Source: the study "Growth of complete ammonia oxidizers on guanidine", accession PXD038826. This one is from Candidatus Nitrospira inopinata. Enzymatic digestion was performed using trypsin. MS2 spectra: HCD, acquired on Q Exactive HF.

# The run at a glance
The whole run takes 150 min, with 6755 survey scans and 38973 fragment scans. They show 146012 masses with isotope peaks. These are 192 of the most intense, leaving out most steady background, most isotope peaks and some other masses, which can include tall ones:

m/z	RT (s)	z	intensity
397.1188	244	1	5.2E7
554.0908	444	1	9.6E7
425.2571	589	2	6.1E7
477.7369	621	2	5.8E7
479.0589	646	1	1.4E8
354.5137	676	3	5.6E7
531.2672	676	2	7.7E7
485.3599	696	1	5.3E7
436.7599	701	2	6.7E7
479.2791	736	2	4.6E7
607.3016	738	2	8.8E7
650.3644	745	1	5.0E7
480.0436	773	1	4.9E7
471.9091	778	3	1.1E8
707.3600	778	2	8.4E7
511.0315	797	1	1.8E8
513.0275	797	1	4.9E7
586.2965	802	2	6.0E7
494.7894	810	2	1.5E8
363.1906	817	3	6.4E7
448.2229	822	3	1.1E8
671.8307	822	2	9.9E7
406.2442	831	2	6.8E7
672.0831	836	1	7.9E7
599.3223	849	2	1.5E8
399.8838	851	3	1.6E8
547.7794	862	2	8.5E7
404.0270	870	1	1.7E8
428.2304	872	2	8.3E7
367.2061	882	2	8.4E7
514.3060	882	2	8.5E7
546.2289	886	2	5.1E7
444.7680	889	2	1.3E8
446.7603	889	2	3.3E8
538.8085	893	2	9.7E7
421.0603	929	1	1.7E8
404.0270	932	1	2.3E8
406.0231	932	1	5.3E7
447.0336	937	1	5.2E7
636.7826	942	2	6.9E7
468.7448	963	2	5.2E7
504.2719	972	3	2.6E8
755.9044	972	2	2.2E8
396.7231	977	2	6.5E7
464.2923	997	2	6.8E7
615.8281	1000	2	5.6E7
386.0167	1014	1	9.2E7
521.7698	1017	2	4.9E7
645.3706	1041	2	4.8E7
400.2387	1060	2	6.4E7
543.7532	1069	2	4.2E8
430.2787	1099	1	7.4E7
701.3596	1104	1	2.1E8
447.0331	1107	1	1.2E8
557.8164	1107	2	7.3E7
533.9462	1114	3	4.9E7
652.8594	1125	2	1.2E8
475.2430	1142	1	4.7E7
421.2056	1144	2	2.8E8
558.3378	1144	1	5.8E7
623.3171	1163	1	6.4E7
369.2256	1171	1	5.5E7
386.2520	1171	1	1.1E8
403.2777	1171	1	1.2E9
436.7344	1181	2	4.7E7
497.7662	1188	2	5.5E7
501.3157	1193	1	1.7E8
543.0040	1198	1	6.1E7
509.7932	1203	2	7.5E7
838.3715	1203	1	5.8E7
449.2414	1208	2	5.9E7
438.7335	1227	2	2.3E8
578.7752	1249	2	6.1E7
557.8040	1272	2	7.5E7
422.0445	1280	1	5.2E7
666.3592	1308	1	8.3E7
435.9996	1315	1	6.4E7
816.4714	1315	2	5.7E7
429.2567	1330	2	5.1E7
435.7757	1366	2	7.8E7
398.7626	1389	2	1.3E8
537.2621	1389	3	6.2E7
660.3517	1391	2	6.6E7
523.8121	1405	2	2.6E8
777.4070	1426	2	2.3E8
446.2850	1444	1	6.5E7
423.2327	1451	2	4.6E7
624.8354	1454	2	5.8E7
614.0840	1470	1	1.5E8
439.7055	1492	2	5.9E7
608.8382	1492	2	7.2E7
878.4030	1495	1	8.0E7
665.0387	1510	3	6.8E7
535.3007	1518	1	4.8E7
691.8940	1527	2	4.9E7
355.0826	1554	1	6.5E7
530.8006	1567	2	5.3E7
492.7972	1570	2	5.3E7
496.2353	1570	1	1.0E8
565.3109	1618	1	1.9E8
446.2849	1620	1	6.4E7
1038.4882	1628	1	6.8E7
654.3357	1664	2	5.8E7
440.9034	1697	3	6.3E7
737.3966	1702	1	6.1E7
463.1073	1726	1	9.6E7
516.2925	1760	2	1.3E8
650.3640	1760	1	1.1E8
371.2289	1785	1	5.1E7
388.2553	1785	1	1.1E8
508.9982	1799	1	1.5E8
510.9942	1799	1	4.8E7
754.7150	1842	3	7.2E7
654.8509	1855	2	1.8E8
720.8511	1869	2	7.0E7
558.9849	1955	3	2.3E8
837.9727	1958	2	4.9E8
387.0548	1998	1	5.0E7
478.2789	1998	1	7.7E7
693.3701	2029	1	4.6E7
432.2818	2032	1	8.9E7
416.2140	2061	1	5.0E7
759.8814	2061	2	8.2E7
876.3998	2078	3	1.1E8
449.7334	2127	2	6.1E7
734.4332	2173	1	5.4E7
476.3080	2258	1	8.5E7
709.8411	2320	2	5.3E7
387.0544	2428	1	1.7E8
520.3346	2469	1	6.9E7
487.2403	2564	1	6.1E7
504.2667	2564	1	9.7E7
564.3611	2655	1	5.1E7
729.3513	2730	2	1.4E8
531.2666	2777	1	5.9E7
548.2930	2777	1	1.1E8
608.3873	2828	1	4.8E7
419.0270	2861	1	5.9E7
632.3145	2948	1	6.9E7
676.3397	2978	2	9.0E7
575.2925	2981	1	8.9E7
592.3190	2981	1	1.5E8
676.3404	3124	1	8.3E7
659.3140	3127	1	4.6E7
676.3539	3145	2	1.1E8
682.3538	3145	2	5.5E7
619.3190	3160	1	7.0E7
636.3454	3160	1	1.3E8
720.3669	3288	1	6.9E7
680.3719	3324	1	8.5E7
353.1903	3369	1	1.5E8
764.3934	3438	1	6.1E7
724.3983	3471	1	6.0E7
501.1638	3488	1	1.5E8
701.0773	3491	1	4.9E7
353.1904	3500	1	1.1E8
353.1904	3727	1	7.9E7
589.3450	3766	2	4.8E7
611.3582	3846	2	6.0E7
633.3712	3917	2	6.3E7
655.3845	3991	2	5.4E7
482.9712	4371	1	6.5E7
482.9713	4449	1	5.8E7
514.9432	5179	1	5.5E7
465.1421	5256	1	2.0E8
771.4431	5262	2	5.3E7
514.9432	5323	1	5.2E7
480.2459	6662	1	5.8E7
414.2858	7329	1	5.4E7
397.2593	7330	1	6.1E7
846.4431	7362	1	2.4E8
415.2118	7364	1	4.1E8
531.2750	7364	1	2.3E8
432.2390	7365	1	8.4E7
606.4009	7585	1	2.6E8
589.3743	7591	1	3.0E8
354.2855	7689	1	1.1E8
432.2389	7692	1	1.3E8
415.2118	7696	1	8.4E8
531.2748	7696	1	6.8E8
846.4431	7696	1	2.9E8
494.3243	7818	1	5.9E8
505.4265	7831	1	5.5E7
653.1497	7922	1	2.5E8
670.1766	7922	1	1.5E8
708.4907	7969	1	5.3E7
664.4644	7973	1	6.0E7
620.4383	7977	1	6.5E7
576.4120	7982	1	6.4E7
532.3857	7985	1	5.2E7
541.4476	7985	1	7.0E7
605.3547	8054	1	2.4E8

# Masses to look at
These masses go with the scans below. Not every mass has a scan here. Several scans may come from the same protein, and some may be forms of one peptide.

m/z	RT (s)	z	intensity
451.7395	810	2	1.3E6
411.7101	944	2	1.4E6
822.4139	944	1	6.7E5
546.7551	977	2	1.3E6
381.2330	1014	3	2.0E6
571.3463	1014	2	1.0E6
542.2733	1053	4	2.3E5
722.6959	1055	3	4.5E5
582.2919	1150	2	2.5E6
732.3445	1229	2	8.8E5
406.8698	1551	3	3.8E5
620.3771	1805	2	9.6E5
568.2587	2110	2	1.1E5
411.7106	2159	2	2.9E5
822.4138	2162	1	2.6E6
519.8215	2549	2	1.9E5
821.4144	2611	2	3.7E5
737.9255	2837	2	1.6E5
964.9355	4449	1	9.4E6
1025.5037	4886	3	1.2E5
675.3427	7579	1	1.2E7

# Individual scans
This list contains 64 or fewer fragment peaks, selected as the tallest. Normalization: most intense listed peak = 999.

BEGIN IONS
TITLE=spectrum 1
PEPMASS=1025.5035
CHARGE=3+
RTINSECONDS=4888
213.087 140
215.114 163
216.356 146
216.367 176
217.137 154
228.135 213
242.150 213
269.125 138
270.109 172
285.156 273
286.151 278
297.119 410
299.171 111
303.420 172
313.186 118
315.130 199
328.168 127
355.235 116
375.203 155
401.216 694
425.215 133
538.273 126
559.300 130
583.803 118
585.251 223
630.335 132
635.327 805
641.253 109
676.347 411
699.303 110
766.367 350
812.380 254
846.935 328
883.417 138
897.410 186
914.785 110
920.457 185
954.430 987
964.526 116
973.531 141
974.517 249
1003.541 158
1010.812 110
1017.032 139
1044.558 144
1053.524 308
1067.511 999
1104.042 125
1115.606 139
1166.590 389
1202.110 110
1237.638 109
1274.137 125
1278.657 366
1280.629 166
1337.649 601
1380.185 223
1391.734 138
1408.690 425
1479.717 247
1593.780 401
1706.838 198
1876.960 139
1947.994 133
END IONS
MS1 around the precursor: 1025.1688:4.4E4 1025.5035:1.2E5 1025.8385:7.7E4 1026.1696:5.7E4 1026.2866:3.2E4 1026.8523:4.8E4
Peak assignments:
401.216: y3
538.273: y4
635.327: y5
766.367: y6
897.410: y7
954.430: y8
1067.511: y9
1166.590: y10
583.803: y10++
1280.629: y11
1337.649: y12
1408.690: y13
1479.717: y14
1593.780: y15
1706.838: y16
1876.960: y18
1947.994: y19
1202.110: y23++
1274.137: y25++
1380.185: y27++
920.457: y27+++
315.130: b3
286.151: y2-H2O
297.119: b3-H2O
213.087: internal PN[+0.9840]
228.135: internal NI
242.150: internal IAG
270.109: internal PN[+0.9840]G
299.171: internal NIA
355.235: internal IAGI
585.251: internal PN[+0.9840]GSLD
Possible peptides:
  EANPN[+0.9840]GSLDNIAGILNAAGNVLGMMPHPER with an M+1 precursor | 90%
Source protein: Phosphoribosylformylglycinamidine synthase subunit PurQ (purQ, A0A0S4KUB2, Candidatus Nitrospira)

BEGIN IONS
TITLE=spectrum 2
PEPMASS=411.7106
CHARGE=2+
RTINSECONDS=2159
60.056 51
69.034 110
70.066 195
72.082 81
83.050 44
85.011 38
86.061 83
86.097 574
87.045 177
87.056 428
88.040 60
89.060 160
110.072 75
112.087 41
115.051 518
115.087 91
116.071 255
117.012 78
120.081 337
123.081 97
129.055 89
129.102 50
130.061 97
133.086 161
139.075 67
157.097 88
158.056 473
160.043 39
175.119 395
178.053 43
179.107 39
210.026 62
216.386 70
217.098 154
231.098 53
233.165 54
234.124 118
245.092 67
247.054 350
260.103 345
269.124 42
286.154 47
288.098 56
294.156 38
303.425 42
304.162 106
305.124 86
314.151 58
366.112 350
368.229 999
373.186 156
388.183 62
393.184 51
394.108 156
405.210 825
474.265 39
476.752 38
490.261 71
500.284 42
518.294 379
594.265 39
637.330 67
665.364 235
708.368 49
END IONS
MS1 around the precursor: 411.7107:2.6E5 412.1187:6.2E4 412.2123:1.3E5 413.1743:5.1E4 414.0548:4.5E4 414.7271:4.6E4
Peak assignments:
175.119: y1
304.162: y2
708.368: y6
286.154: y2-H2O
87.056: a1
72.082: V immonium
112.087: R-NH3 immonium
120.081: F immonium
Possible peptides:
  NVFTGER | 85%
Source protein: Similar to maltooligosyl trehalose synthase treY (treY, A0A0S4KWW6, Candidatus Nitrospira)

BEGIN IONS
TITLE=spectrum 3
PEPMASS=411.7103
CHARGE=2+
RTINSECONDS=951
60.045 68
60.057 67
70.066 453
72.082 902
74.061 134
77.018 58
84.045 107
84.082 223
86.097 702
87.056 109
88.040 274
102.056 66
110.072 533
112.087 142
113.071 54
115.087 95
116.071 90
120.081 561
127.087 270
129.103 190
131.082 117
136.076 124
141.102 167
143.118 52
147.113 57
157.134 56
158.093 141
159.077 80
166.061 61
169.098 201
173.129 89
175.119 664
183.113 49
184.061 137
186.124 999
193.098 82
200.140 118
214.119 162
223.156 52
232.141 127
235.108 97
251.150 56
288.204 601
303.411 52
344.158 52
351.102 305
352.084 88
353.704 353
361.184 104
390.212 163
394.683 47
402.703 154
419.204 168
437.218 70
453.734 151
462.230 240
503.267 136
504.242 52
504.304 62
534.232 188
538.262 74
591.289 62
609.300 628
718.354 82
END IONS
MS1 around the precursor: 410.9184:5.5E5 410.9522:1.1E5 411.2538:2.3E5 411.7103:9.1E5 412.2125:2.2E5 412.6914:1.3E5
Peak assignments:
175.119: y1
609.300: y5
214.119: b2
361.184: b3
158.093: y1-NH3
591.289: y5-H2O
344.158: b3-NH3
87.056: a1
186.124: a2
402.703: parent-H2O++
72.082: V immonium
74.061: T immonium
84.045: E-H2O immonium
102.056: E immonium
112.087: R-NH3 immonium
120.081: F immonium
Possible peptides:
  NVFTGER | 90%
Source protein: Similar to maltooligosyl trehalose synthase treY (treY, A0A0S4KWW6, Candidatus Nitrospira)

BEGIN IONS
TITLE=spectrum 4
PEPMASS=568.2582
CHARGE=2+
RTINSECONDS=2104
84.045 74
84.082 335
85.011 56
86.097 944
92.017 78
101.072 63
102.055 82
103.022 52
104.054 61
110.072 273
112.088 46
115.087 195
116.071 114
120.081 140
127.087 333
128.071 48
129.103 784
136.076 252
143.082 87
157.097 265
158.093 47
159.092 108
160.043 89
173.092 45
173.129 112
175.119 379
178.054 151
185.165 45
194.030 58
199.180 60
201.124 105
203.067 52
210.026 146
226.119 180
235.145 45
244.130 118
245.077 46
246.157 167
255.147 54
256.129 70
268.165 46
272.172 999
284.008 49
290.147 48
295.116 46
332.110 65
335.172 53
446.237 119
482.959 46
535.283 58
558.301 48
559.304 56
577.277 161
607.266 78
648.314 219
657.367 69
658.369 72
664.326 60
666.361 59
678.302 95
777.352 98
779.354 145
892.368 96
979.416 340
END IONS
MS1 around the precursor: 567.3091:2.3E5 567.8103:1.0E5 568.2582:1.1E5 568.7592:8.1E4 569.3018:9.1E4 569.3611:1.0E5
Peak assignments:
175.119: y1
246.157: y2
446.237: y4
577.277: y5
648.314: y6
777.352: y7
979.416: y9
157.097: b1
244.130: b2
158.093: y1-NH3
226.119: b2-H2O
129.103: a1
203.067: internal SD
245.077: internal DE
332.110: internal SDE
84.045: E-H2O immonium
86.097: L/I immonium
102.055: E immonium
104.054: M immonium
112.088: R-NH3 immonium
Possible peptides:
  [+43.0058]-ISDEAMAEAR | 90%
Source protein: DNA topoisomerase 1 (topA, A0A0S4KTP4, Candidatus Nitrospira)

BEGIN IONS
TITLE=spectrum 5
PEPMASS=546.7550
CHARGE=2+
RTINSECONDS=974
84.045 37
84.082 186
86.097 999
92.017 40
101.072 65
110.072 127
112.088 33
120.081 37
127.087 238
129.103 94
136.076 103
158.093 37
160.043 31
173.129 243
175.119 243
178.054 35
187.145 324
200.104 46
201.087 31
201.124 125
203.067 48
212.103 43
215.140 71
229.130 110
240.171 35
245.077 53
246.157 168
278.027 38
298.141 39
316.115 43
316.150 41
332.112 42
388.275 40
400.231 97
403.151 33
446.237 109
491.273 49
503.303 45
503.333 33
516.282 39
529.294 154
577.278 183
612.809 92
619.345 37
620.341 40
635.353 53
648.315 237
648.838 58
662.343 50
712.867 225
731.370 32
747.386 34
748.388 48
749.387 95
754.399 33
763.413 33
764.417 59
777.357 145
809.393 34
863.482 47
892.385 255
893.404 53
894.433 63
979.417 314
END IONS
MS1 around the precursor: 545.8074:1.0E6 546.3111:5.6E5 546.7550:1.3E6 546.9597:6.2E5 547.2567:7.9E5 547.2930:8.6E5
Compared with scan 4, the neutral mass is about 43.01 Da lighter. The peaks in common include scan 4's y1, y2, y4, y5, y6, y7 and y9. Shifted by that mass: that scan's b2 to 201.124.
Peak assignments:
175.119: y1
246.157: y2
446.237: y4
577.278: y5
648.315: y6
777.357: y7
892.385: y8
979.417: y9
201.124: b2
316.150: b3
158.093: y1-NH3
229.130: y2-NH3
298.141: b3-H2O
173.129: a2
201.087: internal EA
203.067: internal SD
245.077: internal DE
316.115: internal DEA
332.112: internal SDE
84.045: E-H2O immonium
86.097: L/I immonium
112.088: R-NH3 immonium
Possible peptides:
  ISDEAMAEAR | 99%
Source protein: DNA topoisomerase 1 (topA, A0A0S4KTP4, Candidatus Nitrospira)

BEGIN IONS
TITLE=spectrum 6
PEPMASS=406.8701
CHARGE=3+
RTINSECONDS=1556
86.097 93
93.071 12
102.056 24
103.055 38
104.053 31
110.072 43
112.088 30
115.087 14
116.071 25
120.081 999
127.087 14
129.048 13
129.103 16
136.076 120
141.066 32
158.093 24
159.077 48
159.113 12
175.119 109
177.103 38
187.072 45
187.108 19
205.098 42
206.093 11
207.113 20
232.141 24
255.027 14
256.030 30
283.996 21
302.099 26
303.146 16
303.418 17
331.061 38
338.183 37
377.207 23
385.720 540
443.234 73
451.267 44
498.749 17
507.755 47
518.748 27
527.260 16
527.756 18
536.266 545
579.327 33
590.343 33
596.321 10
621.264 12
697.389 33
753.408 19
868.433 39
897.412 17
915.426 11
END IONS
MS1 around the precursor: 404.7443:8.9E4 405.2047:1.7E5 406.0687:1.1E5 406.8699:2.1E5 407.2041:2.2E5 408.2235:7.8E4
Peak assignments:
175.119: y1
338.183: y2
451.267: y3
385.720: y5++
443.234: y6++
507.755: y7++
536.266: y8++
205.098: b2
158.093: y1-NH3
590.343: y4-NH3
753.408: y5-NH3
377.207: y5-NH3++
868.433: y6-NH3
498.749: y7-H2O++
527.260: y8-H2O++
527.756: y8-NH3++
177.103: a2
159.077: internal GE-CO
187.072: internal GE
302.099: internal GED
596.321: internal YRIY
86.097: L/I immonium
102.056: E immonium
112.088: R-NH3 immonium
120.081: F immonium
136.076: Y immonium
Possible peptides:
  FGEDYRIYR | 99%
Source protein: Uncharacterized protein (NITINOP_0817, A0A0S4KR50, Candidatus Nitrospira)

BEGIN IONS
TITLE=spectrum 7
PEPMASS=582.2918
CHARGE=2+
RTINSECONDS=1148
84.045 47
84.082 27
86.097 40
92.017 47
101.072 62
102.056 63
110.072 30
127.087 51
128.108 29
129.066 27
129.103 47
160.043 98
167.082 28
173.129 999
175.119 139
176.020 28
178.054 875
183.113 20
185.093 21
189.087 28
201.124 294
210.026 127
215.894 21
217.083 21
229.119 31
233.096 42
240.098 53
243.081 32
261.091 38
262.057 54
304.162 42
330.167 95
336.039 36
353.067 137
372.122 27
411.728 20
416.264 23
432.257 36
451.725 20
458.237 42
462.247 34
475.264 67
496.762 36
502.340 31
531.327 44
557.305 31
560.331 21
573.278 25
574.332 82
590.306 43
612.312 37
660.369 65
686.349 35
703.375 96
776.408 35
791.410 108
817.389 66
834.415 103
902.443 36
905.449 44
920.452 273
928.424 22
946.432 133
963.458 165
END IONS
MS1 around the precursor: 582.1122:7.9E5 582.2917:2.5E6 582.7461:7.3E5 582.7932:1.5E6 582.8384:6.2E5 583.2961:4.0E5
Peak assignments:
175.119: y1
304.162: y2
475.264: y3
574.332: y4
703.375: y5
834.415: y6
963.458: y7
201.124: b2
330.167: b3
458.237: y3-NH3
557.305: y4-NH3
686.349: y5-NH3
817.389: y6-NH3
946.432: y7-NH3
183.113: b2-H2O
173.129: a2
229.119: internal VE
233.096: internal EM-CO
243.081: internal EM-H2O
261.091: internal EM
84.045: E-H2O immonium
102.056: E immonium
Possible peptides:
  TVEMEVK[+43.0058]ER | 90%
Source protein: ATP-dependent protease ATPase subunit HslU (hslU, A0A0S4KRS9, Candidatus Nitrospira)

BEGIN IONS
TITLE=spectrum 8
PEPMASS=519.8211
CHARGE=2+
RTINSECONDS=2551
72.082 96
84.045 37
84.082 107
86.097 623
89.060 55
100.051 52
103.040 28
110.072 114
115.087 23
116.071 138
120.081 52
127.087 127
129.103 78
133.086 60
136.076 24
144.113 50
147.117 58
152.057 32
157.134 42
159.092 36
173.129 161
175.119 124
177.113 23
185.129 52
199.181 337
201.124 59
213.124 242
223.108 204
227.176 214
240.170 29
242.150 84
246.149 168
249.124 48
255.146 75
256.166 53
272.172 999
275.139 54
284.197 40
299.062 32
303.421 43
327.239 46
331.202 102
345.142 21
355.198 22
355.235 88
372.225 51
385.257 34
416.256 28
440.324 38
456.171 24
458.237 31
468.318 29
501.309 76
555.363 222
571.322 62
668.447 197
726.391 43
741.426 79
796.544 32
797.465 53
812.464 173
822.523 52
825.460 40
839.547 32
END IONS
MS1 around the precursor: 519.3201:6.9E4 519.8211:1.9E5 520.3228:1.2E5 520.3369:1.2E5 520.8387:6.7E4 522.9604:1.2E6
Peak assignments:
175.119: y1
272.172: y2
458.237: y4
571.322: y5
741.426: y7
812.464: y8
227.176: b2
355.235: b4
468.318: b5
255.146: y2-NH3
199.181: a2
327.239: a4
440.324: a5
157.134: internal LA-CO
185.129: internal LA
242.150: internal LAG
284.197: internal GLI
86.097: L/I immonium
Possible peptides:
  LLAGLIADPR | 99%
Source protein: Similar to maltooligosyl trehalose synthase treY (treY, A0A0S4KWW6, Candidatus Nitrospira)

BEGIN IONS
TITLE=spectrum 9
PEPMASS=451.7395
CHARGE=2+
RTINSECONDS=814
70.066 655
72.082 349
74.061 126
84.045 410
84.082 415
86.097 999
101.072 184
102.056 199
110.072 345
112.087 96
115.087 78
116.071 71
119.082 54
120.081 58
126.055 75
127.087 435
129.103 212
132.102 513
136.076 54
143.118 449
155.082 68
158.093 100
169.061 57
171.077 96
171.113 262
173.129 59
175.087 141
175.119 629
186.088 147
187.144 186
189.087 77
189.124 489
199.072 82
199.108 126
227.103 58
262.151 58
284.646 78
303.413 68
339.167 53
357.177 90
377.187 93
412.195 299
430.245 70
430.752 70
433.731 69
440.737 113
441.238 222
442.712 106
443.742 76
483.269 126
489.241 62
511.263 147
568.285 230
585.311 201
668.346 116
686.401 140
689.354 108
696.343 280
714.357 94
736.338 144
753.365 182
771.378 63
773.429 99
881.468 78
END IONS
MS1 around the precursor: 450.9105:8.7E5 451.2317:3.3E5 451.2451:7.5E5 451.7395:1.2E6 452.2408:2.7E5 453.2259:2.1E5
Peak assignments:
132.102: y1
189.124: y2
686.401: y7
773.429: y8
714.357: b7
771.378: b8
171.113: y2-H2O
357.177: y4-NH3
199.072: b2-H2O
412.195: b4-H2O
511.263: b5-H2O
568.285: b6-H2O
284.646: b6-H2O++
696.343: b7-H2O
753.365: b8-H2O
377.187: b8-H2O++
102.056: a1
189.087: a2
72.082: V immonium
84.045: E-H2O immonium
86.097: L/I immonium
101.072: Q immonium
112.087: R-NH3 immonium
Possible peptides:
  ESGRVGQGL | 80%
Source protein: Phosphoribosylformylglycinamidine synthase subunit PurQ (purQ, A0A0S4KUB2, Candidatus Nitrospira), if the peptide is right

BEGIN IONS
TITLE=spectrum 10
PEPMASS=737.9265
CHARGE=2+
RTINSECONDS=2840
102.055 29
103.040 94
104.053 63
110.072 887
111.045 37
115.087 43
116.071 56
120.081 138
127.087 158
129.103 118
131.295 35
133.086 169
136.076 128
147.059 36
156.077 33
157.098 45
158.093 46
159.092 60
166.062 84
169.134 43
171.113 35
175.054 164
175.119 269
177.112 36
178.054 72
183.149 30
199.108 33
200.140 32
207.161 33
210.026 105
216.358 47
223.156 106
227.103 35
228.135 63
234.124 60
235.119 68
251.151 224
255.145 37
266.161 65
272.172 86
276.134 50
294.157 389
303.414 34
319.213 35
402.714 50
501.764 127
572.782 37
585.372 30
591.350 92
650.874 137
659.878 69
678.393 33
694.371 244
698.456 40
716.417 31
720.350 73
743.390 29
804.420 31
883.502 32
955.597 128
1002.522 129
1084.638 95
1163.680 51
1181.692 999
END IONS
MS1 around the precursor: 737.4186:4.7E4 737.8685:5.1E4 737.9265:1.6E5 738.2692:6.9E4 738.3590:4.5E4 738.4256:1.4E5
Peak assignments:
175.119: y1
272.172: y2
585.372: y5
698.456: y6
955.597: y9
1084.638: y10
1181.692: y11
591.350: y11++
659.878: y12++
157.098: b1
294.157: b2
650.874: b12++
158.093: y1-NH3
255.145: y2-NH3
1163.680: y11-H2O
129.103: a1
266.161: a2
199.108: internal PE-CO
227.103: internal PE
235.119: internal HP
102.055: E immonium
110.072: H immonium
Possible peptides:
  [+43.0058]-LHPEGTVLTVIPR | 85%
Source protein: Similar to maltooligosyl trehalose synthase treY (treY, A0A0S4KWW6, Candidatus Nitrospira)

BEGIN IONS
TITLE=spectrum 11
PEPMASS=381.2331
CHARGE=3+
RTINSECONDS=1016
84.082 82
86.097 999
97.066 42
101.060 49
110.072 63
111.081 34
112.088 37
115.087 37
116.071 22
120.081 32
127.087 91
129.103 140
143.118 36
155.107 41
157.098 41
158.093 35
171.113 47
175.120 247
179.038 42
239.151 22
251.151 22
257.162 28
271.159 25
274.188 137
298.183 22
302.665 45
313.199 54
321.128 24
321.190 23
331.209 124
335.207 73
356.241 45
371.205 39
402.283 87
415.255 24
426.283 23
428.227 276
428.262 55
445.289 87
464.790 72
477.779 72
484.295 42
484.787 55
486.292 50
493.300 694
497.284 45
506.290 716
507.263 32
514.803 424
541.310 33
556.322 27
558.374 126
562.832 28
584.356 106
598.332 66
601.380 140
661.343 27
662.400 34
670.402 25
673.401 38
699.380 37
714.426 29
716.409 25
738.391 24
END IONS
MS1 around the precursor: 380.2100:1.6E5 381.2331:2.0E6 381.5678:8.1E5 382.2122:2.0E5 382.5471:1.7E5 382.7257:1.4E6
Peak assignments:
175.120: y1
274.188: y2
445.289: y3
601.380: y5
716.409: y6
486.292: y8++
514.803: y9++
171.113: b2
426.283: b4
541.310: b5
271.159: b5++
598.332: b6
158.093: y1-NH3
257.162: y2-NH3
428.262: y3-NH3
584.356: y5-NH3
699.380: y6-NH3
477.779: y8-NH3++
506.290: y9-NH3++
143.118: a2
129.103: internal GV-CO
157.098: internal GV
313.199: internal GVR
371.205: internal VRD
428.227: internal GVRD
86.097: L/I immonium
112.088: R-NH3 immonium
Possible peptides:
  LGVRDGVK[+43.0058]VR | 90%
Source protein: Putative NADH-quinone oxidoreductase, subunit G (NITINOP_1111, A0A0S4KUI4, Candidatus Nitrospira)

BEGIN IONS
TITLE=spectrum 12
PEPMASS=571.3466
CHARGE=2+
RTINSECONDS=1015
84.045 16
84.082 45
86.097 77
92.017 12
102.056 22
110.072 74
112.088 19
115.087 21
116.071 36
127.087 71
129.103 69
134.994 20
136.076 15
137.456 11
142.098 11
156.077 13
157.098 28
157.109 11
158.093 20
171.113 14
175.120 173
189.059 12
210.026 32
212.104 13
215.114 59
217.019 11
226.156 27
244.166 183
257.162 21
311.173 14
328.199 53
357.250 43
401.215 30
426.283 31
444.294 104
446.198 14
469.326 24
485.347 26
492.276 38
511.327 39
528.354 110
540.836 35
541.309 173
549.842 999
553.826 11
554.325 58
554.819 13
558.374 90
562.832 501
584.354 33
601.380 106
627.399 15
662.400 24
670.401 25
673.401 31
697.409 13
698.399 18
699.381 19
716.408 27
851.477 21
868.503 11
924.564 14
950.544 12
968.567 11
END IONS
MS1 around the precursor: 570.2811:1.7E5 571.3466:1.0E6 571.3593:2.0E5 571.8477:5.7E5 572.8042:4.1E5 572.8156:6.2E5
The same neutral mass as scan 11, at another charge and at about the same time. Shared peaks include scan 11's b2, b4, b5, y1, y5 and y6.
Peak assignments:
175.120: y1
601.380: y5
716.408: y6
171.113: b2
426.283: b4
541.309: b5
868.503: b8
157.109: y1-H2O
158.093: y1-NH3
257.162: y2-NH3
584.354: y5-NH3
698.399: y6-H2O
699.381: y6-NH3
851.477: b8-NH3
950.544: b9-NH3
562.832: parent-NH3++
328.199: internal GVK[+43.0058]
86.097: L/I immonium
112.088: R-NH3 immonium
Possible peptides:
  LGVRDGVK[+43.0058]VR | 90%
Source protein: Putative NADH-quinone oxidoreductase, subunit G (NITINOP_1111, A0A0S4KUI4, Candidatus Nitrospira)

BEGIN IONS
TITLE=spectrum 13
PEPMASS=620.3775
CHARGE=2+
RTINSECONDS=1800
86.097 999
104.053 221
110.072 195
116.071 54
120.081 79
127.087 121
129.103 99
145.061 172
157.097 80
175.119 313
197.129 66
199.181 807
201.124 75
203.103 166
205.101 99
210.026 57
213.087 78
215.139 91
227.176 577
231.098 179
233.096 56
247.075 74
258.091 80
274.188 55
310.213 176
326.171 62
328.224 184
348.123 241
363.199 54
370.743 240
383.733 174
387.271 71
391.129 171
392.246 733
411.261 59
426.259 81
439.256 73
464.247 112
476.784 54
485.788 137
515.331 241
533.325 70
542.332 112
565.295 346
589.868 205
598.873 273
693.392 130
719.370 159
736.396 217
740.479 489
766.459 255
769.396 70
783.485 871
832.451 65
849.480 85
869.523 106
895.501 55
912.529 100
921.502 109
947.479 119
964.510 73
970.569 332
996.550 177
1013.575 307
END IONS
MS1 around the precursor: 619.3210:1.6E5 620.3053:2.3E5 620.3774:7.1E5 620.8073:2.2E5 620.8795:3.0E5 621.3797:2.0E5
Peak assignments:
175.119: y1
274.188: y2
387.271: y3
515.331: y5
783.485: y7
392.246: y7++
912.529: y8
1013.575: y9
227.176: b2
328.224: b3
533.325: b10++
766.459: y7-NH3
383.733: y7-NH3++
895.501: y8-NH3
996.550: y9-NH3
310.213: b3-H2O
439.256: b4-H2O
199.181: a2
197.129: internal LT-H2O
203.103: internal TE-CO
213.087: internal TE-H2O
215.139: internal LT
231.098: internal TE
86.097: L/I immonium
Possible peptides:
  ILTEPK[+43.0058]GALVR | 90%
Source protein: ATP-dependent protease ATPase subunit HslU (hslU, A0A0S4KRS9, Candidatus Nitrospira)

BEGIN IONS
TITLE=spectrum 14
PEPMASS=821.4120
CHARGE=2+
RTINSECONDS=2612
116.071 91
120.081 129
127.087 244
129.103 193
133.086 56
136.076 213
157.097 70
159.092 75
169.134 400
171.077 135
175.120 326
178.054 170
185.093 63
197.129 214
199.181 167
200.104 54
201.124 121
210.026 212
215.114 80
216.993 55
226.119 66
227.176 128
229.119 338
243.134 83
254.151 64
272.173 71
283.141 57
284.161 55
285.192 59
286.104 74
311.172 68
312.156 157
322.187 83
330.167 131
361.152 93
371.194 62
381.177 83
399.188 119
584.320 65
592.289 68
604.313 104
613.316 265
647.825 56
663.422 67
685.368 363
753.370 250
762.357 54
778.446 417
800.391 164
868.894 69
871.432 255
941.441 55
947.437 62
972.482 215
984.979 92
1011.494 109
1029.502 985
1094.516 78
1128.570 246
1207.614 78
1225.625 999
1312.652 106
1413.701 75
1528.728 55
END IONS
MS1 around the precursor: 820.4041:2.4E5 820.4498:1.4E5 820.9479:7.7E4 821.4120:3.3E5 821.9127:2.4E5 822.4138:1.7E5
Peak assignments:
175.120: y1
322.187: y2
584.320: y4
685.368: y5
800.391: y6
871.432: y7
972.482: y8
1029.502: y9
1128.570: y10
1225.625: y11
1312.652: y12
1413.701: y13
1528.728: y14
229.119: b2
330.167: b3
613.316: b6
1011.494: y9-H2O
1207.614: y11-H2O
604.313: y11-H2O++
647.825: y12-H2O++
312.156: b3-H2O
399.188: b4-H2O
201.124: a2
129.103: internal VG-CO
157.097: internal VG
169.134: internal PV-CO
185.093: internal SP
197.129: internal PV
254.151: internal PVG
284.161: internal SPV
120.081: F immonium
136.076: Y immonium
Possible peptides:
  IDTSPVGTADTYVFR | 99%
Source protein: DNA topoisomerase 1 (topA, A0A0S4KTP4, Candidatus Nitrospira)

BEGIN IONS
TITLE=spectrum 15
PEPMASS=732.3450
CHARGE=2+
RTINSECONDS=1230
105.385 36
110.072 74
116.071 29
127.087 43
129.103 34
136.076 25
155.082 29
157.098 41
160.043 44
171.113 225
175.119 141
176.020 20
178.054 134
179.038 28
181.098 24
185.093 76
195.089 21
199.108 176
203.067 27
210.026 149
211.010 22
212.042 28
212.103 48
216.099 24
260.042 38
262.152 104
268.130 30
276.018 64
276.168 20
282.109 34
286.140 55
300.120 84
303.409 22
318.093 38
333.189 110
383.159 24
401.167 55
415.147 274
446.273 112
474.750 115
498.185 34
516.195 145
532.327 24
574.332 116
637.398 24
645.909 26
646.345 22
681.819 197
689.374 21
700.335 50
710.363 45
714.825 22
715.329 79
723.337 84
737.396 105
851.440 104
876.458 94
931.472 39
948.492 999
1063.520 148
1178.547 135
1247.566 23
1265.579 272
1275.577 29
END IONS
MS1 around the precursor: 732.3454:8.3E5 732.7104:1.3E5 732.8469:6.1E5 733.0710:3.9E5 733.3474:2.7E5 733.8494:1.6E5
Peak assignments:
175.119: y1
262.152: y2
333.189: y3
446.273: y4
574.332: y5
737.396: y6
851.440: y7
948.492: y8
474.750: y8++
1063.520: y9
1178.547: y10
1265.579: y11
681.819: y12++
199.108: b2
286.140: b3
401.167: b4
516.195: b5
931.472: y8-NH3
1247.566: y11-H2O
181.098: b2-H2O
268.130: b3-H2O
383.159: b4-H2O
498.185: b5-H2O
171.113: a2
723.337: parent-H2O++
157.098: internal PS-CO
185.093: internal PS
203.067: internal SD
212.103: internal PN
282.109: internal PSD-H2O
300.120: internal PSD
318.093: internal SDD
415.147: internal PSDD
136.076: Y immonium
Possible peptides:
  TPSDDPNYQLASR | 99%
Source protein: AMP nucleosidase (NITINOP_0483, A0A0S4KM13, Candidatus Nitrospira)

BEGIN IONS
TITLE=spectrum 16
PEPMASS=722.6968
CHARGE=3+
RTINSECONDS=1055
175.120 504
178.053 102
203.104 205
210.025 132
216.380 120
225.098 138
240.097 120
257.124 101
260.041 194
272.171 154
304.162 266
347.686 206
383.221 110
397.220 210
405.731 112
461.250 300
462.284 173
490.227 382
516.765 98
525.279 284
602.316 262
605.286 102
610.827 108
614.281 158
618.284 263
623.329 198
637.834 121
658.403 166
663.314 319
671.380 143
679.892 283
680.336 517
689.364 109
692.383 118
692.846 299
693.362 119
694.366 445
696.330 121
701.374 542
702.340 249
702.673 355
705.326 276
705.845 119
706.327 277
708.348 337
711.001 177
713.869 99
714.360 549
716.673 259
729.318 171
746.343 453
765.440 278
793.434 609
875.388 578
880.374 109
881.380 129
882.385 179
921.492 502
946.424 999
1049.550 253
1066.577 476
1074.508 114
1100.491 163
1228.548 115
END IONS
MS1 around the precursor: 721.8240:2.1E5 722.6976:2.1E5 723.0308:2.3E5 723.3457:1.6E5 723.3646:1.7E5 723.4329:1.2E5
Peak assignments:
175.120: y1
304.162: y2
490.227: y4
618.284: y5
746.343: y6
875.388: y7
946.424: y8
225.098: b2
623.329: b5
694.366: b6
347.686: b6++
793.434: b7
397.220: b7++
921.492: b8
461.250: b8++
1049.550: b9
525.279: b9++
610.827: b10++
729.318: y6-NH3
1100.491: y9-NH3
1228.548: y10-NH3
516.765: b9-NH3++
602.316: b10-NH3++
637.834: b11-NH3++
765.440: a7
257.124: internal QQ
Possible peptides:
  SHRLEAVQQK[+43.0058]AEQQGEER | 90%
Source protein: ATP-dependent protease ATPase subunit HslU (hslU, A0A0S4KRS9, Candidatus Nitrospira)

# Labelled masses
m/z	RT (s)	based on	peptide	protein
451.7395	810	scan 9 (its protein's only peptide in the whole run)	ESGRVGQGL (uncertain)	purQ, if the peptide is right (rests on one peptide)
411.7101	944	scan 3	NVFTGER	treY
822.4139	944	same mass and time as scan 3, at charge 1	NVFTGER	treY
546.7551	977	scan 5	ISDEAMAEAR	topA
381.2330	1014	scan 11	LGVRDGVK[+43.0058]VR	Putative NADH-quinone oxidoreductase, subunit G (A0A0S4KUI4)
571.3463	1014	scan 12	LGVRDGVK[+43.0058]VR	Putative NADH-quinone oxidoreductase, subunit G (A0A0S4KUI4)
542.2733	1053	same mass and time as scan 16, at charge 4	SHRLEAVQQK[+43.0058]AEQQGEER	hslU
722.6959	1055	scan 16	SHRLEAVQQK[+43.0058]AEQQGEER	hslU
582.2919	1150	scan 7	TVEMEVK[+43.0058]ER	hslU
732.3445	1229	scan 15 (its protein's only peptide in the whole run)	TPSDDPNYQLASR	AMP nucleosidase (A0A0S4KM13) (rests on one peptide)
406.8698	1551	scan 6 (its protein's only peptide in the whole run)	FGEDYRIYR	Uncharacterized protein (A0A0S4KR50) (rests on one peptide)
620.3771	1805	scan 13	ILTEPK[+43.0058]GALVR	hslU
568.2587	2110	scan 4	[+43.0058]-ISDEAMAEAR	topA
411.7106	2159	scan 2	NVFTGER	treY
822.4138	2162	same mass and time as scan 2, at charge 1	NVFTGER	treY
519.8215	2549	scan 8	LLAGLIADPR	treY
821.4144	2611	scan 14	IDTSPVGTADTYVFR	topA
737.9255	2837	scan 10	[+43.0058]-LHPEGTVLTVIPR	treY
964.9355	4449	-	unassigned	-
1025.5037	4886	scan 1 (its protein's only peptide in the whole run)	EANPN[+0.9840]GSLDNIAGILNAAGNVLGMMPHPER with an M+1 precursor	purQ (rests on one peptide)
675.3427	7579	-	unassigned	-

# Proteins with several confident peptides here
- Scans 2, 3, 8 and 10: 3 peptides of Similar to maltooligosyl trehalose synthase treY (treY, A0A0S4KWW6, Candidatus Nitrospira). These scans cover residues 911-933 and 960-966 of its 996 residues.
- Scans 4, 5 and 14: 2 peptides of DNA topoisomerase 1 (topA, A0A0S4KTP4, Candidatus Nitrospira). These scans cover residues 311-320 and 398-412 of its 778 residues.
- Scans 7, 13 and 16: 3 peptides of ATP-dependent protease ATPase subunit HslU (hslU, A0A0S4KRS9, Candidatus Nitrospira). These scans cover residues 125-142, 190-198 and 362-372 of its 462 residues.